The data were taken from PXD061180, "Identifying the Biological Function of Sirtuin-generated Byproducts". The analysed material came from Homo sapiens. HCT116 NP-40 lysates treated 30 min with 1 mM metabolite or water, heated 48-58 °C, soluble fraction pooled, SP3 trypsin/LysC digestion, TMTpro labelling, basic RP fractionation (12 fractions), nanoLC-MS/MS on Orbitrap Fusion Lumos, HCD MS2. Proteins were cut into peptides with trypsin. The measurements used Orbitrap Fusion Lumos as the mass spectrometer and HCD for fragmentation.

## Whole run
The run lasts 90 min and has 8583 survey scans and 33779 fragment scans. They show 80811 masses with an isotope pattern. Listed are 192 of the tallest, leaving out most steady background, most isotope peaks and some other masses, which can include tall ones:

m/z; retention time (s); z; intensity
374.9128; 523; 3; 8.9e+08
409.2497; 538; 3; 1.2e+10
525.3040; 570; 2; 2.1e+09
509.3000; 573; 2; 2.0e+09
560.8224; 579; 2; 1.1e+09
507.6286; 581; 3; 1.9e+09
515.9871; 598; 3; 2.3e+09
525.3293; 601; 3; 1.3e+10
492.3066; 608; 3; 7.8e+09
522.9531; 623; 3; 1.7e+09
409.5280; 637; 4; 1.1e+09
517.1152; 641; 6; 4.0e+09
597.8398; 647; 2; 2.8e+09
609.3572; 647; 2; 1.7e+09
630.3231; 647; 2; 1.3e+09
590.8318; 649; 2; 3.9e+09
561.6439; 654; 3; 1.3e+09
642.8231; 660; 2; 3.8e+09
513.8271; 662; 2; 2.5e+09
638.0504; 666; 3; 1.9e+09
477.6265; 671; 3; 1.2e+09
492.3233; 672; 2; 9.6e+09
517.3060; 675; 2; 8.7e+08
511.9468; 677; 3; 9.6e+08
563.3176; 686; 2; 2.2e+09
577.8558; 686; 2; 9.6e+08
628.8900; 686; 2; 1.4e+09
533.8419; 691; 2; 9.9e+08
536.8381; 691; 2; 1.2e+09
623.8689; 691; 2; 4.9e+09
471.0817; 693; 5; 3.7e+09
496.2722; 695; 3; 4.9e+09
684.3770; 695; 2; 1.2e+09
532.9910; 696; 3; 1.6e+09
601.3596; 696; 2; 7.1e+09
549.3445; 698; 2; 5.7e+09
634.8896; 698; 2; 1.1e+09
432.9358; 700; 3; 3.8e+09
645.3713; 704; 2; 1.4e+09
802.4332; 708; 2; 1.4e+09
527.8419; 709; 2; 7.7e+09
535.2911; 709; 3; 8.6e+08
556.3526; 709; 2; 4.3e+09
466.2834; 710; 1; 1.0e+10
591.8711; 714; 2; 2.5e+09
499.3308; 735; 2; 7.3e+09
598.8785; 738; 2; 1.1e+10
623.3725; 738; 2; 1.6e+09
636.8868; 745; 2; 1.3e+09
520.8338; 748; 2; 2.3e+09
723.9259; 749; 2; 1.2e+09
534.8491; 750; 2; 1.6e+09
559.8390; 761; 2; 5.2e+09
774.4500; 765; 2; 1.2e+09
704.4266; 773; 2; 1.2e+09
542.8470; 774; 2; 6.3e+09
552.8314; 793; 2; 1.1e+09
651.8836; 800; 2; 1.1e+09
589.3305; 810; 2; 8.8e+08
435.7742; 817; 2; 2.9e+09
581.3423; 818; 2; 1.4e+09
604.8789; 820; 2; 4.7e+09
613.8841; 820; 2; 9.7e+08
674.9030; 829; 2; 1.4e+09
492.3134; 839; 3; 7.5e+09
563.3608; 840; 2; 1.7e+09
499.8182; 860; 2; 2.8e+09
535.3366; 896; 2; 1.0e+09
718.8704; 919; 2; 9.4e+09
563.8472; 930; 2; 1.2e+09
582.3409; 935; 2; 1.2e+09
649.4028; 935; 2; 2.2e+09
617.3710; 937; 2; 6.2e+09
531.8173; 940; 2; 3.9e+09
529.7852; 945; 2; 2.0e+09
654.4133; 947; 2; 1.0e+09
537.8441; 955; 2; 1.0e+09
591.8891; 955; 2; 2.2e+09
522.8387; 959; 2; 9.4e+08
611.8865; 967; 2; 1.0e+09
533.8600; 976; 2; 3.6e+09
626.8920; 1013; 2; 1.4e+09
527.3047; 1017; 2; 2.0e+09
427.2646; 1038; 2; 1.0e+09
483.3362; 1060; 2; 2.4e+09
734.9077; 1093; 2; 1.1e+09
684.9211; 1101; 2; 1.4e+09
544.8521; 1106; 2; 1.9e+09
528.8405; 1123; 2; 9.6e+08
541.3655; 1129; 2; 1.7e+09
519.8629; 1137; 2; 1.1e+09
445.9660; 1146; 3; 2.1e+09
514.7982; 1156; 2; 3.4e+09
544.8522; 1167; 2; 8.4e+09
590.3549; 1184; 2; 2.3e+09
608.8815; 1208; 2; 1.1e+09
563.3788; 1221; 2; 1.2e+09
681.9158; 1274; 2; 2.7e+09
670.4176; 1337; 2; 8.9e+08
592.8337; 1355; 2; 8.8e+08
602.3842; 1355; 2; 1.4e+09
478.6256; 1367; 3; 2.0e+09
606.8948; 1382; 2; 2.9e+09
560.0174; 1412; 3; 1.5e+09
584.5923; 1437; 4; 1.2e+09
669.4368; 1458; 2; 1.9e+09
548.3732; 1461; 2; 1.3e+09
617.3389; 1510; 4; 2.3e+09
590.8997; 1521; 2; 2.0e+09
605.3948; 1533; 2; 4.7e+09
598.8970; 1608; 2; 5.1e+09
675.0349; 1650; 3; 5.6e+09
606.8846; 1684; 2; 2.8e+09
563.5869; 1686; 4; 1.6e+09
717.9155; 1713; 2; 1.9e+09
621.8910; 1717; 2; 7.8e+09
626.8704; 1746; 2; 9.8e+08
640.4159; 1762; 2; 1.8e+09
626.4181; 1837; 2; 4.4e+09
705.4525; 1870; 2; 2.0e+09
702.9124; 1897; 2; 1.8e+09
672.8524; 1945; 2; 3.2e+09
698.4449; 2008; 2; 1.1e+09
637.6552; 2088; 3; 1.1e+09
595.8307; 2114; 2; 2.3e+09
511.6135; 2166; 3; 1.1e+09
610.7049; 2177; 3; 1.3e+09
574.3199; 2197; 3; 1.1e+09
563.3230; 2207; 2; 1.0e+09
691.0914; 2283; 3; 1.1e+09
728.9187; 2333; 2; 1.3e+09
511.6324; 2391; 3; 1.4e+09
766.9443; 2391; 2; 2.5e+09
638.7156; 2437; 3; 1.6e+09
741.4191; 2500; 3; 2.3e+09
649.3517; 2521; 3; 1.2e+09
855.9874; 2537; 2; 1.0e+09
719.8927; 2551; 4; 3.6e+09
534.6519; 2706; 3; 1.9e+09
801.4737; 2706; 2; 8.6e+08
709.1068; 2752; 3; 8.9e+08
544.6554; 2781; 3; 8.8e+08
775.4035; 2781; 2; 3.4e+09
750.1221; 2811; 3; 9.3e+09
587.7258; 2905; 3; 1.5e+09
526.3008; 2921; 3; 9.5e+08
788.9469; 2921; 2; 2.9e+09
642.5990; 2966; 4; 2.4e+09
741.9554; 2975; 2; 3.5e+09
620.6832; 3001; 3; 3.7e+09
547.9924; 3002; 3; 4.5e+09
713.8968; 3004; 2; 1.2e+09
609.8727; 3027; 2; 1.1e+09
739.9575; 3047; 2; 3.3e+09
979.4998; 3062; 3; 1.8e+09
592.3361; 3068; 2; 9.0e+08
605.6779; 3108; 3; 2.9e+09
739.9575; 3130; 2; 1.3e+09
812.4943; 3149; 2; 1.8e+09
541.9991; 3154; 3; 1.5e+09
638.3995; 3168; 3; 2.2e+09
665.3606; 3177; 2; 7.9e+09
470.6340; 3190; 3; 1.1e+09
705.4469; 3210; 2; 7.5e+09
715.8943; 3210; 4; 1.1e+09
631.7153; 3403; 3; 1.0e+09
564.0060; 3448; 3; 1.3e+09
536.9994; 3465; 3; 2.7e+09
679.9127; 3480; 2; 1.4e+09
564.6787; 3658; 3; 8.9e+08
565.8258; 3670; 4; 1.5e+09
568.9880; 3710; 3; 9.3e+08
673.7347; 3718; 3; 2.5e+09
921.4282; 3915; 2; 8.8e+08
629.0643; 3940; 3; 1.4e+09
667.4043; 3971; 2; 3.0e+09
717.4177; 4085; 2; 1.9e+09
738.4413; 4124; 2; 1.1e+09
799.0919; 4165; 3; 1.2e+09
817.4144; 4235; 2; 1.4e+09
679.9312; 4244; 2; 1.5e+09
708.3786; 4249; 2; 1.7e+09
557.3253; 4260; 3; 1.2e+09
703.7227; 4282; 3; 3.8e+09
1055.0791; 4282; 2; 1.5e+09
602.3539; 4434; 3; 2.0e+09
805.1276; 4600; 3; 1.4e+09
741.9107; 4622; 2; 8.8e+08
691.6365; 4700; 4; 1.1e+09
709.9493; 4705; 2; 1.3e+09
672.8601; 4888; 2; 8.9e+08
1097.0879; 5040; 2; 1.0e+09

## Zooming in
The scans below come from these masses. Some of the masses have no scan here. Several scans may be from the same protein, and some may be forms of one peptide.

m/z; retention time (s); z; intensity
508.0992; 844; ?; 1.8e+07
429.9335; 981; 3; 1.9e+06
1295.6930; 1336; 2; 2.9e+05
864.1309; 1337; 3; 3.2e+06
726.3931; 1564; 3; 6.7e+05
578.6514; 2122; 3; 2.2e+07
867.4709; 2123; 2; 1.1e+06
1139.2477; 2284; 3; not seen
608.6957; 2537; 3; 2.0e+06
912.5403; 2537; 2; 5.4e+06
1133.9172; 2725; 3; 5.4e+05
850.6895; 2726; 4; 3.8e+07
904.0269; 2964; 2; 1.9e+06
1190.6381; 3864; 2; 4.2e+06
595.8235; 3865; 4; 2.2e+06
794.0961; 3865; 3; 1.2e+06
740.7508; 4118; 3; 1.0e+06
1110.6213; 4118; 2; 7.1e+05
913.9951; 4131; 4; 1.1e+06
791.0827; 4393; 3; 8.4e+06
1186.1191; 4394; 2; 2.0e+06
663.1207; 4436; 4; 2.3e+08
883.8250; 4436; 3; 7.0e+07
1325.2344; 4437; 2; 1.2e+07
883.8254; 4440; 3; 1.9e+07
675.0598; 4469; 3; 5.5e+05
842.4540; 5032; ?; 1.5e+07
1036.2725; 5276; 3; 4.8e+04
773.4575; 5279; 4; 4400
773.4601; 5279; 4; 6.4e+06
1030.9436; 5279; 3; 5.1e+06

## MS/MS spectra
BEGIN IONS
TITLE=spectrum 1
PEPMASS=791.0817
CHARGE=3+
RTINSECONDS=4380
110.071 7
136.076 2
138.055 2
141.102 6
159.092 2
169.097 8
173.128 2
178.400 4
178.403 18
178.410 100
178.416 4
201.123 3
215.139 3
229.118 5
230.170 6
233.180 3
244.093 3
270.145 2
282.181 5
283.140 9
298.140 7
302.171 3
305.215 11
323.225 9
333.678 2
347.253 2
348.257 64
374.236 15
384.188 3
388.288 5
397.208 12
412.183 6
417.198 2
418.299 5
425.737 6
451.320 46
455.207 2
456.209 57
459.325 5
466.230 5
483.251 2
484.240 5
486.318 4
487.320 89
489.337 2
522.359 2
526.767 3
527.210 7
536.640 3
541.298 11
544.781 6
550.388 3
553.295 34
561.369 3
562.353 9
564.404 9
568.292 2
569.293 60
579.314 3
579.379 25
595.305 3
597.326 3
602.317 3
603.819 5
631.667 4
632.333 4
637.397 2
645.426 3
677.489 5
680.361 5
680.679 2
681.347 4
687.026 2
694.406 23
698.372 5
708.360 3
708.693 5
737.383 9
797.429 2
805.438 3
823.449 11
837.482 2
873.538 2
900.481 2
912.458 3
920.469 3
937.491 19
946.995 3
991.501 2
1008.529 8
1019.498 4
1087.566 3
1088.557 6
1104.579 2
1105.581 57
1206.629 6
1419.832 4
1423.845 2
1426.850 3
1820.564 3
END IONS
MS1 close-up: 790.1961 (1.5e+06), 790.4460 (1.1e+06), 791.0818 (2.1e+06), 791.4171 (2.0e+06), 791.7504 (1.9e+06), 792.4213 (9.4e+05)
Peak identities:
- 451.320: y1 +K[TMTpro]
- 579.379: y2 +Q
- 694.406: y3 +D
- 823.449: y4 +E
- 937.491: y5 +N
- 1008.529: y6 +A
- 1105.581: y7 +P
- 553.295: y7^2
- 1206.629: y8 +T
- 603.819: y8^2
- 456.209: b1 +[TMTpro]-C[Trioxidation]
- 569.293: b2 +I
- 737.383: b4 +PA
- 561.369: y2-18
- 562.353: y2-17
- 805.438: y4-18
- 920.469: y5-17
- 991.501: y6-17
- 1087.566: y7-18
- 1088.557: y7-17
- 544.781: y7-17^2
- 595.305: y8-17^2
- 541.298: a2
- 141.102: int PA-28
- 169.097: int PA
- 173.128: int SL-28
- 201.123: int SL
- 215.139: int LT
- 229.118: int LD
- 244.093: int NE
- 270.145: int TPA
- 282.181: int IPA
- 283.140: int PAN
- 302.171: int SLT
- 384.188: int TPAN
- 397.208: int PALD
- 412.183: int PANE
- 417.198: int DSLT
- 484.240: int PALDS
- 527.210: int PANED
- 597.326: int PALDSL
- 305.215: whole tag
Suggested sequence: [TMTpro]-C[Trioxidation]IPALDSLTPANEDQK[TMTpro], 0.90
Protein: 60 kDa heat shock protein, mitochondrial (HSPD1, P10809)

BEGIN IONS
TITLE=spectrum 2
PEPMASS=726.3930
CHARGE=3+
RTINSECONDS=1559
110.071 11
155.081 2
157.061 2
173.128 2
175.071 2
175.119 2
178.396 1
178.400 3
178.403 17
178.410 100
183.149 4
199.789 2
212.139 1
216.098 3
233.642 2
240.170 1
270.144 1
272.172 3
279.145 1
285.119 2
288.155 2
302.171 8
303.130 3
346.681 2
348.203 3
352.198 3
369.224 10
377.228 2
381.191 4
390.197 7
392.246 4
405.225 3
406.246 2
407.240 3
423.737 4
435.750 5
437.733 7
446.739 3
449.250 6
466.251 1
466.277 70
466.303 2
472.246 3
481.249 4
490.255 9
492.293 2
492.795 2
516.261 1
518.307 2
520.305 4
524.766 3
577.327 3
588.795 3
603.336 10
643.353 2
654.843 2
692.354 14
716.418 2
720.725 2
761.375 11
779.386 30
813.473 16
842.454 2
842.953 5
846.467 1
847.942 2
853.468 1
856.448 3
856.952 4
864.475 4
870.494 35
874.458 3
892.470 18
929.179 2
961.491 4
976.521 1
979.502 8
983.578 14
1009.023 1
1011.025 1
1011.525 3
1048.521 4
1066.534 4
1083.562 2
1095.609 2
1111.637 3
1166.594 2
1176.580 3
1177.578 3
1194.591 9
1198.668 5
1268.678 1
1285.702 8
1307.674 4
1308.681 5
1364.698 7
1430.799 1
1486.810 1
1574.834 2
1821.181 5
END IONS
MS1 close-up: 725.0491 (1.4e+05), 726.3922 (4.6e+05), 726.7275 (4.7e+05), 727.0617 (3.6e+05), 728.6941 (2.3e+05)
Peak identities:
- 175.119: y1 +R
- 272.172: y2 +P
- 369.224: y3 +P
- 466.277: y4 +P
- 233.642: y4^2
- 603.336: y5 +H
- 302.171: y5^2
- 716.418: y6 +I
- 813.473: y7 +P
- 407.240: y7^2
- 870.494: y8 +G
- 435.750: y8^2
- 983.578: y9 +L
- 492.293: y9^2
- 1111.637: y10 +Q
- 1198.668: y11 +S
- 1285.702: y12 +S
- 643.353: y12^2
- 392.246: b1 +[TMTpro]-S
- 520.305: b2 +Q
- 577.327: b3 +G
- 692.354: b4 +D
- 779.386: b5 +S
- 892.470: b6 +I
- 979.502: b7 +S
- 1066.534: b8 +S
- 1194.591: b9 +Q
- 1307.674: b10 +L
- 1364.698: b11 +G
- 1574.834: b13 +PI
- 856.448: b14^2 +H
- 352.198: y3-17
- 449.250: y4-17
- 853.468: y8-17
- 1268.678: y12-17
- 761.375: b5-18
- 874.458: b6-18
- 961.491: b7-18
- 1048.521: b8-18
- 1176.580: b9-18
- 847.942: b14-17^2
- 864.475: a6
- 1166.594: a9
- 155.081: int GP
- 157.061: int SS-18
- 175.071: int SS
- 216.098: int SQ
- 270.144: int SIS-18
- 285.119: int SSQ-18
- 288.155: int SIS
- 303.130: int SSQ
- 348.203: int PIH
- 405.225: int GPIH
- 110.071: imm(H)
- 492.795: y9^2 isotope
- 856.952: b14^2 isotope
- 1177.578: b9-18 isotope
- 1308.681: b10 isotope
Suggested sequence: [TMTpro]-SQGDSISSQLGPIHPPPR, 0.99
Protein: Far upstream element-binding protein 2 (KHSRP, Q92945)

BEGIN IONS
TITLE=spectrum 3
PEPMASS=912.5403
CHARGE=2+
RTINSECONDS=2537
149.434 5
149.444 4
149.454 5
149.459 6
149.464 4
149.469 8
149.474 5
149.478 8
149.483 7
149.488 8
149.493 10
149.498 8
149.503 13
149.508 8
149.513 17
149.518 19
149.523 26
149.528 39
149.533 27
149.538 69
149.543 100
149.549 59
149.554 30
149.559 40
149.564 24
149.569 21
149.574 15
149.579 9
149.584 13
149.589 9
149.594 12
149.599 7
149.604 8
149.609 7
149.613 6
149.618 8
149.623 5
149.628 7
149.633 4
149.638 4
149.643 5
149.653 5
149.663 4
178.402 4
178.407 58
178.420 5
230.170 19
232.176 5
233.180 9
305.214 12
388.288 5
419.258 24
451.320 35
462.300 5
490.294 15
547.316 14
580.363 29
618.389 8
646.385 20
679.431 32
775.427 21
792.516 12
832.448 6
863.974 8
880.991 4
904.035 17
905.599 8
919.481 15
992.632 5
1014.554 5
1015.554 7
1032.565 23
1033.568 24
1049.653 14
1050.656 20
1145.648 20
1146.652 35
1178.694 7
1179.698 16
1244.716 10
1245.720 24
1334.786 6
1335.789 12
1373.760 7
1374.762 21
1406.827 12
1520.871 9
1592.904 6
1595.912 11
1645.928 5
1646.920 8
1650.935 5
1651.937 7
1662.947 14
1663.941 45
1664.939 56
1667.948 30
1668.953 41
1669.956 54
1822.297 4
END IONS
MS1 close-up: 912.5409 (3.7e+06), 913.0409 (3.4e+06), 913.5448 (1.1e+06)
Peak identities:
- 451.320: y1 +K[TMTpro]
- 580.363: y2 +E
- 679.431: y3 +V
- 792.516: y4 +I
- 905.599: y5 +L
- 992.632: y6 +S
- 1049.653: y7 +G
- 1178.694: y8 +E
- 1334.786: y10 +GV
- 419.258: b1 +[TMTpro]-N
- 490.294: b2 +A
- 547.316: b3 +G
- 646.385: b4 +V
- 775.427: b5 +E
- 832.448: b6 +G
- 919.481: b7 +S
- 1032.565: b8 +L
- 1145.648: b9 +I
- 1244.716: b10 +V
- 1373.760: b11 +E
- 1014.554: b8-18
- 462.300: a2
- 618.389: a4
- 904.035: prec-17^2
- 305.214: whole tag
- 1033.568: b8 isotope
Suggested sequence: [TMTpro]-NAGVEGSLIVEK[TMTpro], 0.99
Protein: 60 kDa heat shock protein, mitochondrial (HSPD1, P10809)

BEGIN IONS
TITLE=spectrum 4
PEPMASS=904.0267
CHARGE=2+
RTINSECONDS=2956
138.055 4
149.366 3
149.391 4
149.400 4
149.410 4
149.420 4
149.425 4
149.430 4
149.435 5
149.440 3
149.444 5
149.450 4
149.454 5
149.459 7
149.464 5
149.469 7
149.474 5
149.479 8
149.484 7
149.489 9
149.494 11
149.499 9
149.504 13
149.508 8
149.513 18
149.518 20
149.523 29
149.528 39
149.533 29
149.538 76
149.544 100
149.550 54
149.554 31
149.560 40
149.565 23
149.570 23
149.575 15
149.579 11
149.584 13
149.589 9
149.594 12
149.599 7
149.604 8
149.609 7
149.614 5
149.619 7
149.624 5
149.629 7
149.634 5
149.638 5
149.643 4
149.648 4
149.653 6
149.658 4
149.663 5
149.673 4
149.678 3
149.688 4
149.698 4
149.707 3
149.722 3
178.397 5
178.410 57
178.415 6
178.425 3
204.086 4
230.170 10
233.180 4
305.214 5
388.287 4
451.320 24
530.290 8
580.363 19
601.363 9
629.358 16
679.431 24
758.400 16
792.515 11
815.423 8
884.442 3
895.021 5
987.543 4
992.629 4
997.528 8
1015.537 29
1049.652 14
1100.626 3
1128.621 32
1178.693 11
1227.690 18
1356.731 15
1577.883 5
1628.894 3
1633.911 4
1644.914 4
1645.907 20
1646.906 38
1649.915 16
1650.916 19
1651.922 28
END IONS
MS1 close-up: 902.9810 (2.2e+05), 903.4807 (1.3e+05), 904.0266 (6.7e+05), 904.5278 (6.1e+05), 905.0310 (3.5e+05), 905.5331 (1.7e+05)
Compared with scan 3, this peptide measures about 17.03 Da lighter. The peaks in common include that scan's y1, y2, y3, y4, y6, y7 and y8. Moved by the same mass: scan 3's b3 to 530.290, b4 to 629.358, b5 to 758.400, b6 to 815.423, b8 to 1015.537.
Peak identities:
- 451.320: y1 +K[TMTpro]
- 580.363: y2 +E
- 679.431: y3 +V
- 792.515: y4 +I
- 992.629: y6 +SL
- 1049.652: y7 +G
- 1178.693: y8 +E
- 530.290: b3 +[TMTpro]-N[Ammonia-loss]AG
- 629.358: b4 +V
- 758.400: b5 +E
- 815.423: b6 +G
- 1015.537: b8 +SL
- 1128.621: b9 +I
- 1227.690: b10 +V
- 1356.731: b11 +E
- 884.442: b7-18
- 997.528: b8-18
- 601.363: a4
- 987.543: a8
- 1100.626: a9
- 895.021: prec-18^2
- 305.214: whole tag
Suggested sequence: [TMTpro]-N[Ammonia-loss]AGVEGSLIVEK[TMTpro], 0.70; or something unlisted, 0.30
Protein: 60 kDa heat shock protein, mitochondrial (HSPD1, P10809), if the peptide is right

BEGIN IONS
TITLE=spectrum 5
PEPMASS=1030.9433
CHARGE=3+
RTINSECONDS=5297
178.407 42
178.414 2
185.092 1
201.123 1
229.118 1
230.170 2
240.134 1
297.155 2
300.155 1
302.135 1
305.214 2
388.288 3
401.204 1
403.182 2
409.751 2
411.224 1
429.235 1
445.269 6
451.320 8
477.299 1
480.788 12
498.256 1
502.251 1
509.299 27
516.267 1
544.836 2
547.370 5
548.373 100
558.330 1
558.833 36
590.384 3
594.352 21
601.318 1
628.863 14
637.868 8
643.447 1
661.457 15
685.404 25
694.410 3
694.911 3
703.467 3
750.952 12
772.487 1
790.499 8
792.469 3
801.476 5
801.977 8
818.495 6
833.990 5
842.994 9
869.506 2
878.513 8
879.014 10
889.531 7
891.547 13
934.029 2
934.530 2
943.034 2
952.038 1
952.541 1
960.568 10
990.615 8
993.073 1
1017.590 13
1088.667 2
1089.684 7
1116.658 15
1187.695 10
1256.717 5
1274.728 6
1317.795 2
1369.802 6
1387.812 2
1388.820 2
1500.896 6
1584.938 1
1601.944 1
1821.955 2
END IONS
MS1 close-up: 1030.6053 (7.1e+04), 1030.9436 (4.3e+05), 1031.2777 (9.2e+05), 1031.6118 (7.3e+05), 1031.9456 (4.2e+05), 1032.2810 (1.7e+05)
Peak identities:
- 451.320: y1 +K[TMTpro]
- 548.373: y2 +P
- 661.457: y3 +I
- 790.499: y4 +E
- 891.547: y5 +T
- 990.615: y6 +V
- 1089.684: y7 +V
- 1317.795: y9 +EV
- 1388.820: y10 +A
- 477.299: b2 +[TMTpro]-TA
- 590.384: b3 +L
- 703.467: b4 +L
- 818.495: b5 +D
- 889.531: b6 +A
- 960.568: b7 +A
- 1017.590: b8 +G
- 1116.658: b9 +V
- 1187.695: b10 +A
- 1274.728: b11 +S
- 1387.812: b12 +L
- 1500.896: b13 +L
- 1601.944: b14 +T
- 643.447: y3-18
- 772.487: y4-18
- 1256.717: b11-18
- 1369.802: b12-18
- 1088.667: a9
- 201.123: int SL
- 229.118: int LD
- 300.155: int LDA
- 302.135: int TAE
- 401.204: int TAEV
- 403.182: int TTAE
- 429.235: int VVTE
- 305.214: whole tag
Suggested sequence: [TMTpro]-TALLDAAGVASLLTTAEVVVTEIPK[TMTpro], 0.99
Protein: 60 kDa heat shock protein, mitochondrial (HSPD1, P10809)

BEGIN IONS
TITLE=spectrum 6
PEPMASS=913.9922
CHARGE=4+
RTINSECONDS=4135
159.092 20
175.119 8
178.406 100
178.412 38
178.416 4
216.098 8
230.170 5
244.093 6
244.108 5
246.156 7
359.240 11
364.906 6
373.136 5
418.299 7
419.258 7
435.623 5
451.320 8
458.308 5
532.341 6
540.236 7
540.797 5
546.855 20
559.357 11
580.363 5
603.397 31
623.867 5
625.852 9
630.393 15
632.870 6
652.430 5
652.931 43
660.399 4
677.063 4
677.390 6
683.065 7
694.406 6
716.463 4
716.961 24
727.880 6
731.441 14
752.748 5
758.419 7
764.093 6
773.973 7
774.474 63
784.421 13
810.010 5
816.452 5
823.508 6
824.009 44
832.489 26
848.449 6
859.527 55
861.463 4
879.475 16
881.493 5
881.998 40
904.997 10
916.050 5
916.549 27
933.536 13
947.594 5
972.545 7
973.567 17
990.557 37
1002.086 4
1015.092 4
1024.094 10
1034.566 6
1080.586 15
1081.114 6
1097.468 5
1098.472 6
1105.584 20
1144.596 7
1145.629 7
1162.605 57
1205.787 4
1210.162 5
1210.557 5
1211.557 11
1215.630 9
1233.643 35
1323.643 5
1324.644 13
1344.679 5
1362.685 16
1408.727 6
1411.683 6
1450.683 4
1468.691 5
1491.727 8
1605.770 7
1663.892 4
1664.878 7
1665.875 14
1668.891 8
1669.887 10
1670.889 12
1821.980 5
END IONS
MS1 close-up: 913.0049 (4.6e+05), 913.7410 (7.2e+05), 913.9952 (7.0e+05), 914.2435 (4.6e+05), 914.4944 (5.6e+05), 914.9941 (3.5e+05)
Peak identities:
- 175.119: y1 +R
- 246.156: y2 +A
- 359.240: y3 +L
- 458.308: y4 +V
- 559.357: y5 +T
- 630.393: y6 +A
- 731.441: y7 +T
- 832.489: y8 +T
- 933.536: y9 +T
- 990.557: y10 +G
- 1105.584: y11 +D
- 1162.605: y12 +G
- 1233.643: y13 +A
- 1362.685: y14 +E
- 1491.727: y15 +E
- 1605.770: y16 +N
- 419.258: b1 +[TMTpro]-N
- 532.341: b2 +I
- 660.399: b4 +GA
- 546.855: b5^2 +K[TMTpro]
- 1205.787: b6 +L
- 603.397: b6^2
- 652.931: b7^2 +V
- 716.961: b8^2 +Q
- 774.474: b9^2 +D
- 824.009: b10^2 +V
- 859.527: b11^2 +A
- 916.549: b12^2 +N
- 973.567: b13^2 +N
- 1024.094: b14^2 +T
- 1081.114: b15^2 +N
- 1145.629: b16^2 +E
- 1210.162: b17^2 +E
- 972.545: y10-18
- 1144.596: y12-18
- 1215.630: y13-18
- 1344.679: y14-18
- 1015.092: b14-18^2
- 216.098: int NT
- 244.093: int QD
- 373.136: int NEE
Suggested sequence: [TMTpro]-NIGAK[TMTpro]LVQDVANNTNEEAGDGTTTATVLAR with an M+1 precursor, 0.99
Protein: 60 kDa heat shock protein, mitochondrial (HSPD1, P10809)

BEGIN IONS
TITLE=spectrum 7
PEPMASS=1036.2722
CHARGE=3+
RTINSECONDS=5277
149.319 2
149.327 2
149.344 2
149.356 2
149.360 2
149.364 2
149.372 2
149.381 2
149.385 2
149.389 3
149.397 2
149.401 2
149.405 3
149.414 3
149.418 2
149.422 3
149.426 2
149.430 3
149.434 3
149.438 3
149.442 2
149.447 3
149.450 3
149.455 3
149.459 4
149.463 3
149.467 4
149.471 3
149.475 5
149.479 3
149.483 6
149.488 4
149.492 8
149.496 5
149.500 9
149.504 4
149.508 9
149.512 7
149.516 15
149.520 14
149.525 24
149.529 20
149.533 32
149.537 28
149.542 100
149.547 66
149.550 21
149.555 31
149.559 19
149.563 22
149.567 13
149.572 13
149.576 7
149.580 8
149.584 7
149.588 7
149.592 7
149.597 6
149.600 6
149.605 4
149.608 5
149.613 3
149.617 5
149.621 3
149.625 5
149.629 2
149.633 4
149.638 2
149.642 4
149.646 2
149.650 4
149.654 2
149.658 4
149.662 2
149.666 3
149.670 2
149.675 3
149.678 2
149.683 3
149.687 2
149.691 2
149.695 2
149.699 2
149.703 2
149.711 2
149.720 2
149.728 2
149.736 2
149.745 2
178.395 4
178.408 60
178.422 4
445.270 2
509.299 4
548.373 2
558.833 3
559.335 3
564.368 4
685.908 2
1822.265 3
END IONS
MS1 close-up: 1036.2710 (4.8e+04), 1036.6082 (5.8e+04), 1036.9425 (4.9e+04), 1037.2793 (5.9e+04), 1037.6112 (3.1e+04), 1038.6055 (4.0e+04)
Peak identities: no assignments
Suggested sequence: [TMTpro]-SHDAIIDDLNRK[TMTpro]LLDVTQK[TMTpro], 0.60; or something unlisted, 0.40

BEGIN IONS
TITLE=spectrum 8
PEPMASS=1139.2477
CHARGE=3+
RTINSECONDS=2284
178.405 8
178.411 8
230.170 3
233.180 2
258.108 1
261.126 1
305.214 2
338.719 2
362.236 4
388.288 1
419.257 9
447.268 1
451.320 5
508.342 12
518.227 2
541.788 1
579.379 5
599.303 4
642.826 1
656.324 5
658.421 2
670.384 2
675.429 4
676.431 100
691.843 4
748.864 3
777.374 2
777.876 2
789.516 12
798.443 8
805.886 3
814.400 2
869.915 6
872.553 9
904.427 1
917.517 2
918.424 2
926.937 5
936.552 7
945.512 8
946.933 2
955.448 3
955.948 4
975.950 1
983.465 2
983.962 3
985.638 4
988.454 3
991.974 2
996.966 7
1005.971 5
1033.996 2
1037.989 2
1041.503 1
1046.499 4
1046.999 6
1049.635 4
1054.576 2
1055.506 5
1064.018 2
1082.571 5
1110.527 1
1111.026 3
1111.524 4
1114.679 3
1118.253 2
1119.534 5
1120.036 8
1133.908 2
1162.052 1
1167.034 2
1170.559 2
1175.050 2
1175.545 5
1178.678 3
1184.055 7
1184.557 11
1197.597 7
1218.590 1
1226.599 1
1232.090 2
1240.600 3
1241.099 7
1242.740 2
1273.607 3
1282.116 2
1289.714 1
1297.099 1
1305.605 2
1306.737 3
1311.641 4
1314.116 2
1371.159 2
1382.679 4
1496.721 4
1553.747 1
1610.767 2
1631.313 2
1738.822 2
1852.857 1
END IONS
Peak identities:
- 451.320: y1 +K[TMTpro]
- 508.342: y2 +G
- 579.379: y3 +A
- 676.431: y4 +P
- 338.719: y4^2
- 789.516: y5 +I
- 936.552: y6 +M[Oxidation]
- 1049.635: y7 +I
- 1178.678: y8 +E
- 1306.737: y9 +Q
- 362.236: b1 +[TMTpro]-G
- 419.257: b2 +G
- 670.384: b5 +PPG
- 798.443: b6 +Q
- 945.512: b7 +F
- 1082.571: b8 +H
- 541.788: b8^2
- 1197.597: b9 +D
- 599.303: b9^2
- 1311.641: b10 +N
- 656.324: b10^2
- 1382.679: b11 +A
- 691.843: b11^2
- 1496.721: b12 +N
- 748.864: b12^2
- 1553.747: b13 +G
- 777.374: b13^2
- 1610.767: b14 +G
- 805.886: b14^2
- 1738.822: b15 +Q
- 869.915: b15^2
- 1852.857: b16 +N
- 926.937: b16^2
- 955.448: b17^2 +G
- 1005.971: b18^2 +T
- 1055.506: b19^2 +V
- 1119.534: b20^2 +Q
- 1184.055: b21^2 +E
- 1240.600: b22^2 +I
- 1314.116: b23^2 +M[Oxidation]
- 658.421: y4-18
- 872.553: y6-64
- 985.638: y7-64
- 1114.679: y8-64
- 1242.740: y9-64
- 1289.714: y9-17
- 918.424: b16-17^2
- 946.933: b17-17^2
- 996.966: b18-18^2
- 1046.499: b19-18^2
- 1046.999: b19-17^2
- 1110.527: b20-18^2
- 1111.026: b20-17^2
- 1175.050: b21-18^2
- 1175.545: b21-17^2
- 1232.090: b22-17^2
- 1305.605: b23-17^2
- 917.517: a7
- 1054.576: a8
- 258.108: int QE
- 261.126: int IM[Oxidation]
- 518.227: int QEIM[Oxidation]
- 305.214: whole tag
- 777.876: b13^2 isotope
- 955.948: b17^2 isotope
- 1111.524: b20-17^2 isotope
- 1120.036: b20^2 isotope
- 1184.557: b21^2 isotope
- 1241.099: b22^2 isotope
Suggested sequence: [TMTpro]-GGPPGQFHDNANGGQNGTVQEIM[Oxidation]IPAGK[TMTpro], 0.99
Protein: Far upstream element-binding protein 2 (KHSRP, Q92945)

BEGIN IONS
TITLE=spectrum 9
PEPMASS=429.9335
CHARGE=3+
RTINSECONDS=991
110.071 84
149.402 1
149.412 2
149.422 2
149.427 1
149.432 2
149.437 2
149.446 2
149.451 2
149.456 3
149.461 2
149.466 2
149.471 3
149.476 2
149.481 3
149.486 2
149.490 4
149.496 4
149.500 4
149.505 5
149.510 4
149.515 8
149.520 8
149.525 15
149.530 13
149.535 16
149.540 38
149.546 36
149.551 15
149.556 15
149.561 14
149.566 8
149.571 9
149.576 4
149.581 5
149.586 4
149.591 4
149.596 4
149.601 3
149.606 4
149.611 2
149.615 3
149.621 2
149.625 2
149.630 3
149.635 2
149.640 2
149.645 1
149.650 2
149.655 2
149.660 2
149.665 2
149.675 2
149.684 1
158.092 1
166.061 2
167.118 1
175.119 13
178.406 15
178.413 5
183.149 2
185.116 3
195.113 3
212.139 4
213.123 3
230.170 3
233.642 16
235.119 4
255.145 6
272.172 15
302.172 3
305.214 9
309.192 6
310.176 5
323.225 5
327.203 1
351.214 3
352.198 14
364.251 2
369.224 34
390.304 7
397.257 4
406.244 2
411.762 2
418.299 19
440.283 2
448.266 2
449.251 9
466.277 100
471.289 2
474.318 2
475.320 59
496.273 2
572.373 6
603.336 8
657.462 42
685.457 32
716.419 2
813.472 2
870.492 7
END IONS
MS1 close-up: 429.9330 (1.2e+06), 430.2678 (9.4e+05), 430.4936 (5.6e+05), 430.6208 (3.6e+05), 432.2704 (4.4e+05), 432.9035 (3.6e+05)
Relative to scan 2, the neutral mass is about 889.38 Da lighter. Recurring here: that scan's y3, y4, y4^2, y5, y5^2, y6, y7 and y8. Moved by the same mass, divided by the ion's charge: that scan's b10 to 418.299 (b1 here), b11 to 475.320 (b2 here), b13 to 685.457 (b4 here), b14^2 to 411.762 (b5^2 here).
Peak identities:
- 175.119: y1 +R
- 272.172: y2 +P
- 369.224: y3 +P
- 185.116: y3^2
- 466.277: y4 +P
- 233.642: y4^2
- 603.336: y5 +H
- 302.172: y5^2
- 716.419: y6 +I
- 813.472: y7 +P
- 870.492: y8 +G
- 418.299: b1 +[TMTpro]-L
- 475.320: b2 +G
- 572.373: b3 +P
- 685.457: b4 +I
- 411.762: b5^2 +H
- 158.092: y1-17
- 255.145: y2-17
- 351.214: y3-18
- 352.198: y3-17
- 448.266: y4-18
- 449.251: y4-17
- 390.304: a1
- 657.462: a4
- 167.118: int PP-28
- 195.113: int PP
- 235.119: int HP
- 110.071: imm(H)
- 305.214: whole tag
Suggested sequence: [TMTpro]-LGPIHPPPR, 0.99
Protein: Far upstream element-binding protein 2 (KHSRP, Q92945)

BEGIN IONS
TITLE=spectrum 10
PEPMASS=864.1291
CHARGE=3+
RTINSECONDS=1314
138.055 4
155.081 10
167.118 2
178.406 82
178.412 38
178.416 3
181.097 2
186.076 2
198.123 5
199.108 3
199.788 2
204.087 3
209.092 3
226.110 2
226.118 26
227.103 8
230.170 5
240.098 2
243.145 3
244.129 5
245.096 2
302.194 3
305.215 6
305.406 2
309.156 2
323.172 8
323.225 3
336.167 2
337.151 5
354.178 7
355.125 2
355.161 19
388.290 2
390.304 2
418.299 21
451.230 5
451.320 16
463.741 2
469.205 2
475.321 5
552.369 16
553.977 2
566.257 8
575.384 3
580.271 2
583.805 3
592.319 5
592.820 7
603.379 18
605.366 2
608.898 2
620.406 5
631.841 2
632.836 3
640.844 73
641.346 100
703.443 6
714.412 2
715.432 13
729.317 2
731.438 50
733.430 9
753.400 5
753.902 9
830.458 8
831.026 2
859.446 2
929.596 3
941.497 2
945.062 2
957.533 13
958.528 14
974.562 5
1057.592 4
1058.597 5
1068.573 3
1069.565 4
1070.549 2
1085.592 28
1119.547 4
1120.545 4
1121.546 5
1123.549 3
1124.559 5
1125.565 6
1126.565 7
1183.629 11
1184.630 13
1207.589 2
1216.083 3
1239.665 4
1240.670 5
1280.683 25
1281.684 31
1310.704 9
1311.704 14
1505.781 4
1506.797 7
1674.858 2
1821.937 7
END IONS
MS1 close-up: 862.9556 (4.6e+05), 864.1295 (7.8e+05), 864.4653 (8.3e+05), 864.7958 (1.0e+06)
Peak identities:
- 451.320: y1 +K[TMTpro]
- 552.369: y2 +T
- 715.432: y3 +Y
- 830.458: y4 +D
- 1183.629: y7 +PQQ
- 592.319: y7^2
- 1280.683: y8 +P
- 640.844: y8^2
- 1505.781: y11 +PGA
- 753.400: y11^2
- 418.299: b1 +[TMTpro]-I
- 475.321: b2 +G
- 603.379: b3 +Q
- 731.438: b4 +Q
- 957.533: b6 +PQ[Deamidated]
- 1085.592: b7 +Q
- 1239.665: b9 +PG
- 1310.704: b10 +A
- 941.497: y5-17
- 583.805: y7-17^2
- 631.841: y8-18^2
- 714.412: b4-17
- 1068.573: b7-17
- 390.304: a1
- 575.384: a3
- 703.443: a4
- 1057.592: a7
- 226.118: int PGA
- 323.172: int PPQ
- 354.178: int QQP
- 355.161: int QPQ[Deamidated]
- 451.230: int PPQQ
- 469.205: int PQQD
- 566.257: int PPQQD
- 580.271: int PQ[Deamidated]QPGA
- 729.317: int PPQQDY
- 305.215: whole tag
- 592.820: y7^2 isotope
- 641.346: y8^2 isotope
- 958.528: b6 isotope
- 1058.597: a7 isotope
- 1184.630: y7 isotope
- 1240.670: b9 isotope
- 1281.684: y8 isotope
- 1311.704: b10 isotope
Suggested sequence: [TMTpro]-IGQQPQ[Deamidated]QPGAPPQQDYTK[TMTpro], 0.95
Protein: Far upstream element-binding protein 2 (KHSRP, Q92945)

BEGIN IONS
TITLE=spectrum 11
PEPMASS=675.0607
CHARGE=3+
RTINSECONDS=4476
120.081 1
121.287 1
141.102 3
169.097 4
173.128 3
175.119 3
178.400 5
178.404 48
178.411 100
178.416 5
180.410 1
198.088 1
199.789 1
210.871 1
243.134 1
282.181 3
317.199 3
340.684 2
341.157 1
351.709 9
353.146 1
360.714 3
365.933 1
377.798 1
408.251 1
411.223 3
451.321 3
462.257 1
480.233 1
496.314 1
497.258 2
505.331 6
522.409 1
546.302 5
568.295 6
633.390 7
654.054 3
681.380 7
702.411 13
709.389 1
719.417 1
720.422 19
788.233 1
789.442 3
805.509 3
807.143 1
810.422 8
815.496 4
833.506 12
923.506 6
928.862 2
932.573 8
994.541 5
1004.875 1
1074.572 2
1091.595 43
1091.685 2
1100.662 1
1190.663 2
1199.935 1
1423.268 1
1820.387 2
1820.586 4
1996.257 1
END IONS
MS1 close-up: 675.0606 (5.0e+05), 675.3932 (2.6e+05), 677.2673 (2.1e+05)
Peak identities:
- 175.119: y1 +R
- 497.258: y4 +NAH
- 568.295: y5 +A
- 681.380: y6 +I
- 810.422: y7 +E
- 923.506: y8 +L
- 462.257: y8^2
- 994.541: y9 +A
- 1091.595: y10 +P
- 546.302: y10^2
- 1190.663: y11 +V
- 505.331: b2 +[TMTpro]-SI
- 633.390: b3 +Q
- 720.422: b4 +S
- 833.506: b5 +I
- 932.573: b6 +V
- 1100.662: b8 +PA
- 480.233: y4-17
- 1074.572: y10-17
- 702.411: b4-18
- 815.496: b5-18
- 805.509: a5
- 141.102: int PA-28
- 169.097: int PA
- 243.134: int LE
- 282.181: int PAL
- 411.223: int PALE
Suggested sequence: [TMTpro]-SIQSIVPALEIANAHR, 0.99
Protein: 60 kDa heat shock protein, mitochondrial (HSPD1, P10809)

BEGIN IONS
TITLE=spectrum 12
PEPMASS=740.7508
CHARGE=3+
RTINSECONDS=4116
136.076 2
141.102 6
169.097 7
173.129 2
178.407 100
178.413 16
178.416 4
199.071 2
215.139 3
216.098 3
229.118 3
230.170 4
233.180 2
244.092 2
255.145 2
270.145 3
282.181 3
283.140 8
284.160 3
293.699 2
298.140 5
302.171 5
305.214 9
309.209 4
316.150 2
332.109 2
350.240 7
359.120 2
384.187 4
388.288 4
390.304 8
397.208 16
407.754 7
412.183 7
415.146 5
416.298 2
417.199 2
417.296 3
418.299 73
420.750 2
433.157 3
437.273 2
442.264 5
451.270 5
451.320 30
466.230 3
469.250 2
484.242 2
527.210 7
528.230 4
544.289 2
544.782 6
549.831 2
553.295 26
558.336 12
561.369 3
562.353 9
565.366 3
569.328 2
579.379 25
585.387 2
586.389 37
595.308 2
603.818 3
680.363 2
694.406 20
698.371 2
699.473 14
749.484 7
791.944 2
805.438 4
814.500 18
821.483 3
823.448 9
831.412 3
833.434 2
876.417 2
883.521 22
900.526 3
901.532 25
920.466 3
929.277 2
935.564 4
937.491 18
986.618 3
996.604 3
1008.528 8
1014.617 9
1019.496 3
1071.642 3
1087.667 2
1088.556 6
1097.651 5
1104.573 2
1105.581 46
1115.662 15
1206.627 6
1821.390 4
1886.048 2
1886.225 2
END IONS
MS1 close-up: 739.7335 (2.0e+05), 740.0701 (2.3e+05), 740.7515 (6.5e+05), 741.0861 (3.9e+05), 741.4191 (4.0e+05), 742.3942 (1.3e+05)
Compared with scan 1, the neutral mass is about 150.99 Da lighter. The peaks in common include scan 1's y3, y4, y5, y6, y7, y7^2, y8 and y8^2. Moved by the same mass: scan 1's b2 to 418.299 (b1 here), b4 to 586.389 (b3 here).
Peak identities:
- 451.320: y1 +K[TMTpro]
- 579.379: y2 +Q
- 694.406: y3 +D
- 823.448: y4 +E
- 937.491: y5 +N
- 469.250: y5^2
- 1008.528: y6 +A
- 1105.581: y7 +P
- 553.295: y7^2
- 1206.627: y8 +T
- 603.818: y8^2
- 418.299: b1 +[TMTpro]-I
- 586.389: b3 +PA
- 699.473: b4 +L
- 814.500: b5 +D
- 901.532: b6 +S
- 1014.617: b7 +L
- 1115.662: b8 +T
- 561.369: y2-18
- 562.353: y2-17
- 805.438: y4-18
- 920.466: y5-17
- 1088.556: y7-17
- 544.289: y7-18^2
- 544.782: y7-17^2
- 595.308: y8-17^2
- 883.521: b6-18
- 996.604: b7-18
- 1097.651: b8-18
- 390.304: a1
- 986.618: a7
- 1087.667: a8
- 141.102: int PA-28
- 169.097: int PA
- 215.139: int LT
- 216.098: int NE-28
- 229.118: int LD
- 244.092: int NE
- 270.145: int TPA
- 282.181: int PAL
- 283.140: int PAN
- 284.160: int SLT-18
- 298.140: int LDS-18
- 302.171: int SLT
- 316.150: int LDS
- 359.120: int NED
- 384.187: int TPAN
- 397.208: int PALD
- 412.183: int PANE
- 417.199: int DSLT
- 484.242: int PALDS
- 527.210: int PANED
- 305.214: whole tag
Suggested sequence: [TMTpro]-IPALDSLTPANEDQK[TMTpro], 0.99
Protein: 60 kDa heat shock protein, mitochondrial (HSPD1, P10809)

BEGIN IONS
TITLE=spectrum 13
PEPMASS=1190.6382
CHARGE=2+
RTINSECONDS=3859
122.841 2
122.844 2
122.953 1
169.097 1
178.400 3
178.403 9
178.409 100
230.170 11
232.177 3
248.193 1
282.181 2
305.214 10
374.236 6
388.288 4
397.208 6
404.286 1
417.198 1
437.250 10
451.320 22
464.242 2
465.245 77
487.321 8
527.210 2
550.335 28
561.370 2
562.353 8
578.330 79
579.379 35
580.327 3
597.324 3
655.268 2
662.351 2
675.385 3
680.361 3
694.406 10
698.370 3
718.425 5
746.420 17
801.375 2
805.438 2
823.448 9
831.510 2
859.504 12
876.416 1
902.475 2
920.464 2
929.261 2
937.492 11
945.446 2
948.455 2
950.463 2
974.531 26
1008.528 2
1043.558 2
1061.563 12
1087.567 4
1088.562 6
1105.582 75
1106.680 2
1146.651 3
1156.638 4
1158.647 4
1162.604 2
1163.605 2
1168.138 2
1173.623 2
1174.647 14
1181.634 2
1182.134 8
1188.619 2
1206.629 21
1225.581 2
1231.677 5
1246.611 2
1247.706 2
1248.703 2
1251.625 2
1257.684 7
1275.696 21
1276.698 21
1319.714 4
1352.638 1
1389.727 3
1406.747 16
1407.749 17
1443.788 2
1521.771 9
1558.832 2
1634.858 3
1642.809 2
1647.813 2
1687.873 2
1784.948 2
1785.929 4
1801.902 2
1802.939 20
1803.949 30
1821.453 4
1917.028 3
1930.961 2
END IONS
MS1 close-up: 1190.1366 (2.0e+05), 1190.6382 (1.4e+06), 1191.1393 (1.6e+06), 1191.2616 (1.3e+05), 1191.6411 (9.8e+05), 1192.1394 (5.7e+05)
Relative to scan 1, this peptide measures about 9.04 Da heavier. Shared peaks include scan 1's y1, y2, y3, y4, y5, y6, y7 and y8. Shifted by that mass: scan 1's b1 to 465.245, b2 to 578.330, b4 to 746.420.
Peak identities:
- 451.320: y1 +K[TMTpro]
- 579.379: y2 +Q
- 694.406: y3 +D
- 823.448: y4 +E
- 937.492: y5 +N
- 1008.528: y6 +A
- 1105.582: y7 +P
- 1206.629: y8 +T
- 1319.714: y9 +L
- 1406.747: y10 +S
- 1521.771: y11 +D
- 1634.858: y12 +L
- 1802.939: y14 +PA
- 465.245: b1 +[TMTpro]-C[Carbamidomethyl]
- 578.330: b2 +I
- 675.385: b3 +P
- 746.420: b4 +A
- 859.504: b5 +L
- 974.531: b6 +D
- 1061.563: b7 +S
- 1174.647: b8 +L
- 1275.696: b9 +T
- 1443.788: b11 +PA
- 1801.902: b14 +NED
- 561.370: y2-18
- 562.353: y2-17
- 805.438: y4-18
- 920.464: y5-17
- 1087.567: y7-18
- 1088.562: y7-17
- 1188.619: y8-18
- 1389.727: y10-17
- 1687.873: y13-18
- 1784.948: y14-18
- 1785.929: y14-17
- 1043.558: b7-18
- 1156.638: b8-18
- 1257.684: b9-18
- 437.250: a1
- 550.335: a2
- 718.425: a4
- 831.510: a5
- 1146.651: a8
- 1247.706: a9
- 1181.634: prec-18^2
- 1182.134: prec-17^2
- 169.097: int PA
- 282.181: int IPA
- 397.208: int PALD
- 417.198: int DSLT
- 527.210: int PANED
- 597.324: int PALDSL
- 655.268: int PANEDQ
- 305.214: whole tag
- 1248.703: a9 isotope
- 1276.698: b9 isotope
- 1407.749: y10 isotope
- 1803.949: y14 isotope
Suggested sequence: [TMTpro]-C[Carbamidomethyl]IPALDSLTPANEDQK[TMTpro], 0.99
Protein: 60 kDa heat shock protein, mitochondrial (HSPD1, P10809)

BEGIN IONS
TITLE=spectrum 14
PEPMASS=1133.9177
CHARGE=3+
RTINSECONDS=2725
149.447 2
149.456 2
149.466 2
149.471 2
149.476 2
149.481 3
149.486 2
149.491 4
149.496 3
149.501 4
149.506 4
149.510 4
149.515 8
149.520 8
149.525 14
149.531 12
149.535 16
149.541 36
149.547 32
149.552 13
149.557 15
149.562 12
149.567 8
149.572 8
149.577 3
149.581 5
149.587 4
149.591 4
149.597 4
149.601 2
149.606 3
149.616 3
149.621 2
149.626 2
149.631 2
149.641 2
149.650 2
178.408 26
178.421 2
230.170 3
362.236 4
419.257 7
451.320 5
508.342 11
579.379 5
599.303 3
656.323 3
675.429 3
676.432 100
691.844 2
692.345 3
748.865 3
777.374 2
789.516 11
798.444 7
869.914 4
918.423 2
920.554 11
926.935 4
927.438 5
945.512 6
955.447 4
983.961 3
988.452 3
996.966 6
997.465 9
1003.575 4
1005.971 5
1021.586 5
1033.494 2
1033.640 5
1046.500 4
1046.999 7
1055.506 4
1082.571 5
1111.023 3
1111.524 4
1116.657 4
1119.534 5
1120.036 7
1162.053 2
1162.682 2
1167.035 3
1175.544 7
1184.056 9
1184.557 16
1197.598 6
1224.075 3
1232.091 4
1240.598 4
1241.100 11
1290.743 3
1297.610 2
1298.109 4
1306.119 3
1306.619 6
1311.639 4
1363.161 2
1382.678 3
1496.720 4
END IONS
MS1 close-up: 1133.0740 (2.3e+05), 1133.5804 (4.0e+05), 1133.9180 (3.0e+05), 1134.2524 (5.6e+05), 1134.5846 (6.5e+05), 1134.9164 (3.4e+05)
Compared with scan 8, the neutral mass is about 15.99 Da lighter. The peaks in common include scan 8's b20^2, b21^2, b22^2, y1, y2, y3, y4 and y5. Moved by the same mass, divided by the ion's charge: scan 8's b23^2 to 1306.119, y6 to 920.554, y7 to 1033.640, y8 to 1162.682, y9 to 1290.743.
Peak identities:
- 451.320: y1 +K[TMTpro]
- 508.342: y2 +G
- 579.379: y3 +A
- 676.432: y4 +P
- 789.516: y5 +I
- 920.554: y6 +M
- 1033.640: y7 +I
- 1162.682: y8 +E
- 1290.743: y9 +Q
- 362.236: b1 +[TMTpro]-G
- 419.257: b2 +G
- 798.444: b6
- 945.512: b7 +F
- 1082.571: b8 +H
- 1197.598: b9 +D
- 599.303: b9^2
- 1311.639: b10 +N
- 656.323: b10^2
- 1382.678: b11 +A
- 691.844: b11^2
- 1496.720: b12 +N
- 748.865: b12^2
- 777.374: b13^2 +G
- 869.914: b15^2 +GQ
- 926.935: b16^2 +N
- 955.447: b17^2 +G
- 1005.971: b18^2 +T
- 1055.506: b19^2 +V
- 1119.534: b20^2 +Q
- 1184.056: b21^2 +E
- 1240.598: b22^2 +I
- 1306.119: b23^2 +M
- 918.423: b16-17^2
- 996.966: b18-18^2
- 997.465: b18-17^2
- 1046.500: b19-18^2
- 1046.999: b19-17^2
- 1111.023: b20-17^2
- 1175.544: b21-17^2
- 1232.091: b22-17^2
- 1297.610: b23-17^2
- 692.345: b11^2 isotope
- 927.438: b16^2 isotope
- 1111.524: b20-17^2 isotope
- 1120.036: b20^2 isotope
- 1184.557: b21^2 isotope
- 1241.100: b22^2 isotope
- 1298.109: b23-17^2 isotope
- 1306.619: b23^2 isotope
Suggested sequence: [TMTpro]-GGPPGQFHDNANGGQNGTVQEIMIPAGK[TMTpro], 0.99
Protein: Far upstream element-binding protein 2 (KHSRP, Q92945)

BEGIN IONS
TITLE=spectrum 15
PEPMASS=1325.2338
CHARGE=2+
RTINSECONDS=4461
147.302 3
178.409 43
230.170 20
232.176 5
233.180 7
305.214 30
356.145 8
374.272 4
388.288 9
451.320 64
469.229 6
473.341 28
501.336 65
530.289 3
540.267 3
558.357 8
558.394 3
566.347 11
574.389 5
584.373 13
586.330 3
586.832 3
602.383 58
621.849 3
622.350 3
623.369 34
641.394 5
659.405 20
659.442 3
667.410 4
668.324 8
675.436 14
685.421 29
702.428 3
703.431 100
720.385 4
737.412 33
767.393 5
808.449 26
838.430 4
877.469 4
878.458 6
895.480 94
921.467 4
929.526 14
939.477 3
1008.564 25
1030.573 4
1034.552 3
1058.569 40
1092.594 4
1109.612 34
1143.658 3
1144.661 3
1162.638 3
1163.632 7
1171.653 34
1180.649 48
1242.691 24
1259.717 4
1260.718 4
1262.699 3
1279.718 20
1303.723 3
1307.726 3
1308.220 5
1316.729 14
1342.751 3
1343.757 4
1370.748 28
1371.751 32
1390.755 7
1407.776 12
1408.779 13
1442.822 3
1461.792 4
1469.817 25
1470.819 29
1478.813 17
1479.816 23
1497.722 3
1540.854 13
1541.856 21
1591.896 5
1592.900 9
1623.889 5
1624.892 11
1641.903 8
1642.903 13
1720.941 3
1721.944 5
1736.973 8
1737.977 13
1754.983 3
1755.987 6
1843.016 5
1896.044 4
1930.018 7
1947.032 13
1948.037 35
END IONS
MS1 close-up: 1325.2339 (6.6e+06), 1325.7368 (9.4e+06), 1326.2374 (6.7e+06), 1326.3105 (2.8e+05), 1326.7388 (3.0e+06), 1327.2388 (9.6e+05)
Peak identities:
- 451.320: y1 +K[TMTpro]
- 566.347: y2 +D
- 623.369: y3 +G
- 737.412: y4 +N
- 808.449: y5 +A
- 895.480: y6 +S
- 1008.564: y7 +I
- 1109.612: y8 +T
- 1180.649: y9 +A
- 1279.718: y10 +V
- 1407.776: y11 +Q
- 1478.813: y12 +A
- 1591.896: y13 +I
- 1720.941: y14 +E
- 1947.032: y16 +PE
- 501.336: b2 +[TMTpro]-PV
- 602.383: b3 +T
- 703.431: b4 +T
- 929.526: b6 +PE
- 1058.569: b7 +E
- 1171.653: b8 +I
- 1242.691: b9 +A
- 1370.748: b10 +Q
- 1469.817: b11 +V
- 1540.854: b12 +A
- 1641.903: b13 +T
- 1754.983: b14 +I
- 720.385: y4-17
- 877.469: y6-18
- 878.458: y6-17
- 1092.594: y8-17
- 1162.638: y9-18
- 1163.632: y9-17
- 1262.699: y10-17
- 1390.755: y11-17
- 1461.792: y12-17
- 1930.018: y16-17
- 584.373: b3-18
- 685.421: b4-18
- 1623.889: b13-18
- 1736.973: b14-18
- 1896.044: b16-17
- 374.272: a1
- 473.341: a2
- 574.389: a3
- 675.436: a4
- 1030.573: a7
- 1143.658: a8
- 1342.751: a10
- 1316.729: prec-17^2
- 356.145: int PEE
- 469.229: int PEEI
- 540.267: int PEEIA
- 668.324: int PEEIAQ
- 305.214: whole tag
- 1144.661: a8 isotope
- 1343.757: a10 isotope
- 1371.751: b10 isotope
- 1408.779: y11 isotope
- 1470.819: b11 isotope
- 1479.816: y12 isotope
- 1541.856: b12 isotope
- 1592.900: y13 isotope
- 1642.903: b13 isotope
- 1721.944: y14 isotope
- 1737.977: b14-18 isotope
- 1755.987: b14 isotope
Suggested sequence: [TMTpro]-PVTTPEEIAQVATISANGDK[TMTpro], 0.99
Protein: 60 kDa heat shock protein, mitochondrial (HSPD1, P10809)

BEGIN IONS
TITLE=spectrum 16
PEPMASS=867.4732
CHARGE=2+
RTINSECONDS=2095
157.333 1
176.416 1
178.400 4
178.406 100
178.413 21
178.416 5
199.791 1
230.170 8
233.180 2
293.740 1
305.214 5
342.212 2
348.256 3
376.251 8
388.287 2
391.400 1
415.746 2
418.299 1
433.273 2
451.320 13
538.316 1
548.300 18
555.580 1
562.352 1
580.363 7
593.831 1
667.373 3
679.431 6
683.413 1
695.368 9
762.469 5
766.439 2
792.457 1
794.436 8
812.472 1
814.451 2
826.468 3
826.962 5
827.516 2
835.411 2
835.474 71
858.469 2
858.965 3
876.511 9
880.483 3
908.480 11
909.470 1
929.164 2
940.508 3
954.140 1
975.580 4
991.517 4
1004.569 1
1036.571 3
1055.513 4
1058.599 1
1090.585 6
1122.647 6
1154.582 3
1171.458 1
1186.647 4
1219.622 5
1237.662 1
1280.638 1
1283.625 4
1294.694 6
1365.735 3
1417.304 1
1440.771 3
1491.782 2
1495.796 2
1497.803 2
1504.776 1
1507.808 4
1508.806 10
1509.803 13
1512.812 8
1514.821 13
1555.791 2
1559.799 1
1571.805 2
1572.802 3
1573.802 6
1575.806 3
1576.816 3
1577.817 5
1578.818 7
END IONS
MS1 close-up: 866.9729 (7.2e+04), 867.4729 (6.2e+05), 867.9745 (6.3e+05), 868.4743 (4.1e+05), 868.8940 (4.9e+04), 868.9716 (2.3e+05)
Peak identities:
- 451.320: y1 +K[TMTpro]
- 580.363: y2 +E
- 679.431: y3 +V
- 826.468: y4 +M[Oxidation]
- 940.508: y5 +N
- 1186.647: y7 +FV
- 593.831: y7^2
- 376.251: b1 +[TMTpro]-A
- 433.273: b2 +G
- 548.300: b3 +D
- 695.368: b4 +F
- 794.436: b5 +V
- 908.480: b6 +N
- 1055.513: b7 +M[Oxidation]
- 1154.582: b8 +V
- 1283.625: b9 +E
- 562.352: y2-18
- 762.469: y4-64
- 876.511: y5-64
- 975.580: y6-64
- 1122.647: y7-64
- 1294.694: y9-64
- 991.517: b7-64
- 1090.585: b8-64
- 1219.622: b9-64
- 348.256: a1
- 667.373: a4
- 766.439: a5
- 880.483: a6
- 835.474: prec-64^2
- 858.469: prec-18^2
- 858.965: prec-17^2
- 305.214: whole tag
Suggested sequence: [TMTpro]-AGDFVNM[Oxidation]VEK[TMTpro], 0.99
Protein: 60 kDa heat shock protein, mitochondrial (HSPD1, P10809)

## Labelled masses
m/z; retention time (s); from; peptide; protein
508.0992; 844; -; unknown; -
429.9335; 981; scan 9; [TMTpro]-LGPIHPPPR; KHSRP
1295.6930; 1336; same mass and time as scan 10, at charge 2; [TMTpro]-IGQQPQ[Deamidated]QPGAPPQQDYTK[TMTpro]; KHSRP
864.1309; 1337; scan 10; [TMTpro]-IGQQPQ[Deamidated]QPGAPPQQDYTK[TMTpro]; KHSRP
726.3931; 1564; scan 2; [TMTpro]-SQGDSISSQLGPIHPPPR; KHSRP
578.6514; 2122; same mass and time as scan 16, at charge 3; [TMTpro]-AGDFVNM[Oxidation]VEK[TMTpro]; HSPD1
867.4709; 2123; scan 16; [TMTpro]-AGDFVNM[Oxidation]VEK[TMTpro]; HSPD1
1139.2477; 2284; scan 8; [TMTpro]-GGPPGQFHDNANGGQNGTVQEIM[Oxidation]IPAGK[TMTpro]; KHSRP
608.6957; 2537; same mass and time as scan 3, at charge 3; [TMTpro]-NAGVEGSLIVEK[TMTpro]; HSPD1
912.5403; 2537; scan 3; [TMTpro]-NAGVEGSLIVEK[TMTpro]; HSPD1
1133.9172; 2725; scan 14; [TMTpro]-GGPPGQFHDNANGGQNGTVQEIMIPAGK[TMTpro]; KHSRP
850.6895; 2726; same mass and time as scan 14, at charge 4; [TMTpro]-GGPPGQFHDNANGGQNGTVQEIMIPAGK[TMTpro]; KHSRP
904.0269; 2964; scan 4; [TMTpro]-N[Ammonia-loss]AGVEGSLIVEK[TMTpro] (uncertain); HSPD1, if the peptide is right
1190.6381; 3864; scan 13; [TMTpro]-C[Carbamidomethyl]IPALDSLTPANEDQK[TMTpro]; HSPD1
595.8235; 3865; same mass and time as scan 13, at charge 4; [TMTpro]-C[Carbamidomethyl]IPALDSLTPANEDQK[TMTpro]; HSPD1
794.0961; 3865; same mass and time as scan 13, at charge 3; [TMTpro]-C[Carbamidomethyl]IPALDSLTPANEDQK[TMTpro]; HSPD1
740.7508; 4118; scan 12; [TMTpro]-IPALDSLTPANEDQK[TMTpro]; HSPD1
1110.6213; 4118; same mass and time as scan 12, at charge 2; [TMTpro]-IPALDSLTPANEDQK[TMTpro]; HSPD1
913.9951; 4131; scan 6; [TMTpro]-NIGAK[TMTpro]LVQDVANNTNEEAGDGTTTATVLAR with an M+1 precursor; HSPD1
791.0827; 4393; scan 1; [TMTpro]-C[Trioxidation]IPALDSLTPANEDQK[TMTpro]; HSPD1
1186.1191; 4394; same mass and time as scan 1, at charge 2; [TMTpro]-C[Trioxidation]IPALDSLTPANEDQK[TMTpro]; HSPD1
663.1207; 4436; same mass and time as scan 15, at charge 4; [TMTpro]-PVTTPEEIAQVATISANGDK[TMTpro]; HSPD1
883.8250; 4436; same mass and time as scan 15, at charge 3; [TMTpro]-PVTTPEEIAQVATISANGDK[TMTpro]; HSPD1
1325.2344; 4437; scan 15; [TMTpro]-PVTTPEEIAQVATISANGDK[TMTpro]; HSPD1
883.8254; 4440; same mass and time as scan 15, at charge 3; [TMTpro]-PVTTPEEIAQVATISANGDK[TMTpro]; HSPD1
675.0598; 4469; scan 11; [TMTpro]-SIQSIVPALEIANAHR; HSPD1
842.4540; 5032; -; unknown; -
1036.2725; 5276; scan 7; [TMTpro]-SHDAIIDDLNRK[TMTpro]LLDVTQK[TMTpro] (uncertain); -
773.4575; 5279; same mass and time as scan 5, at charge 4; [TMTpro]-TALLDAAGVASLLTTAEVVVTEIPK[TMTpro]; HSPD1
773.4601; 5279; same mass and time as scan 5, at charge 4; [TMTpro]-TALLDAAGVASLLTTAEVVVTEIPK[TMTpro]; HSPD1
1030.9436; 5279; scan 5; [TMTpro]-TALLDAAGVASLLTTAEVVVTEIPK[TMTpro]; HSPD1

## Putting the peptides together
- Scans 1, 3, 5, 6, 11, 12, 13, 15 and 16: 8 peptides of 60 kDa heat shock protein, mitochondrial (HSPD1, P10809). These scans cover residues 92-121, 161-180, 253-268, 447-462, 482-493, 507-516 and 527-551 of its 573 residues. Scan 4 may belong here too.
- Scans 2, 8, 9, 10 and 14: 4 peptides of Far upstream element-binding protein 2 (KHSRP, Q92945). These scans cover residues 125-142, 217-244 and 629-646 of its 711 residues.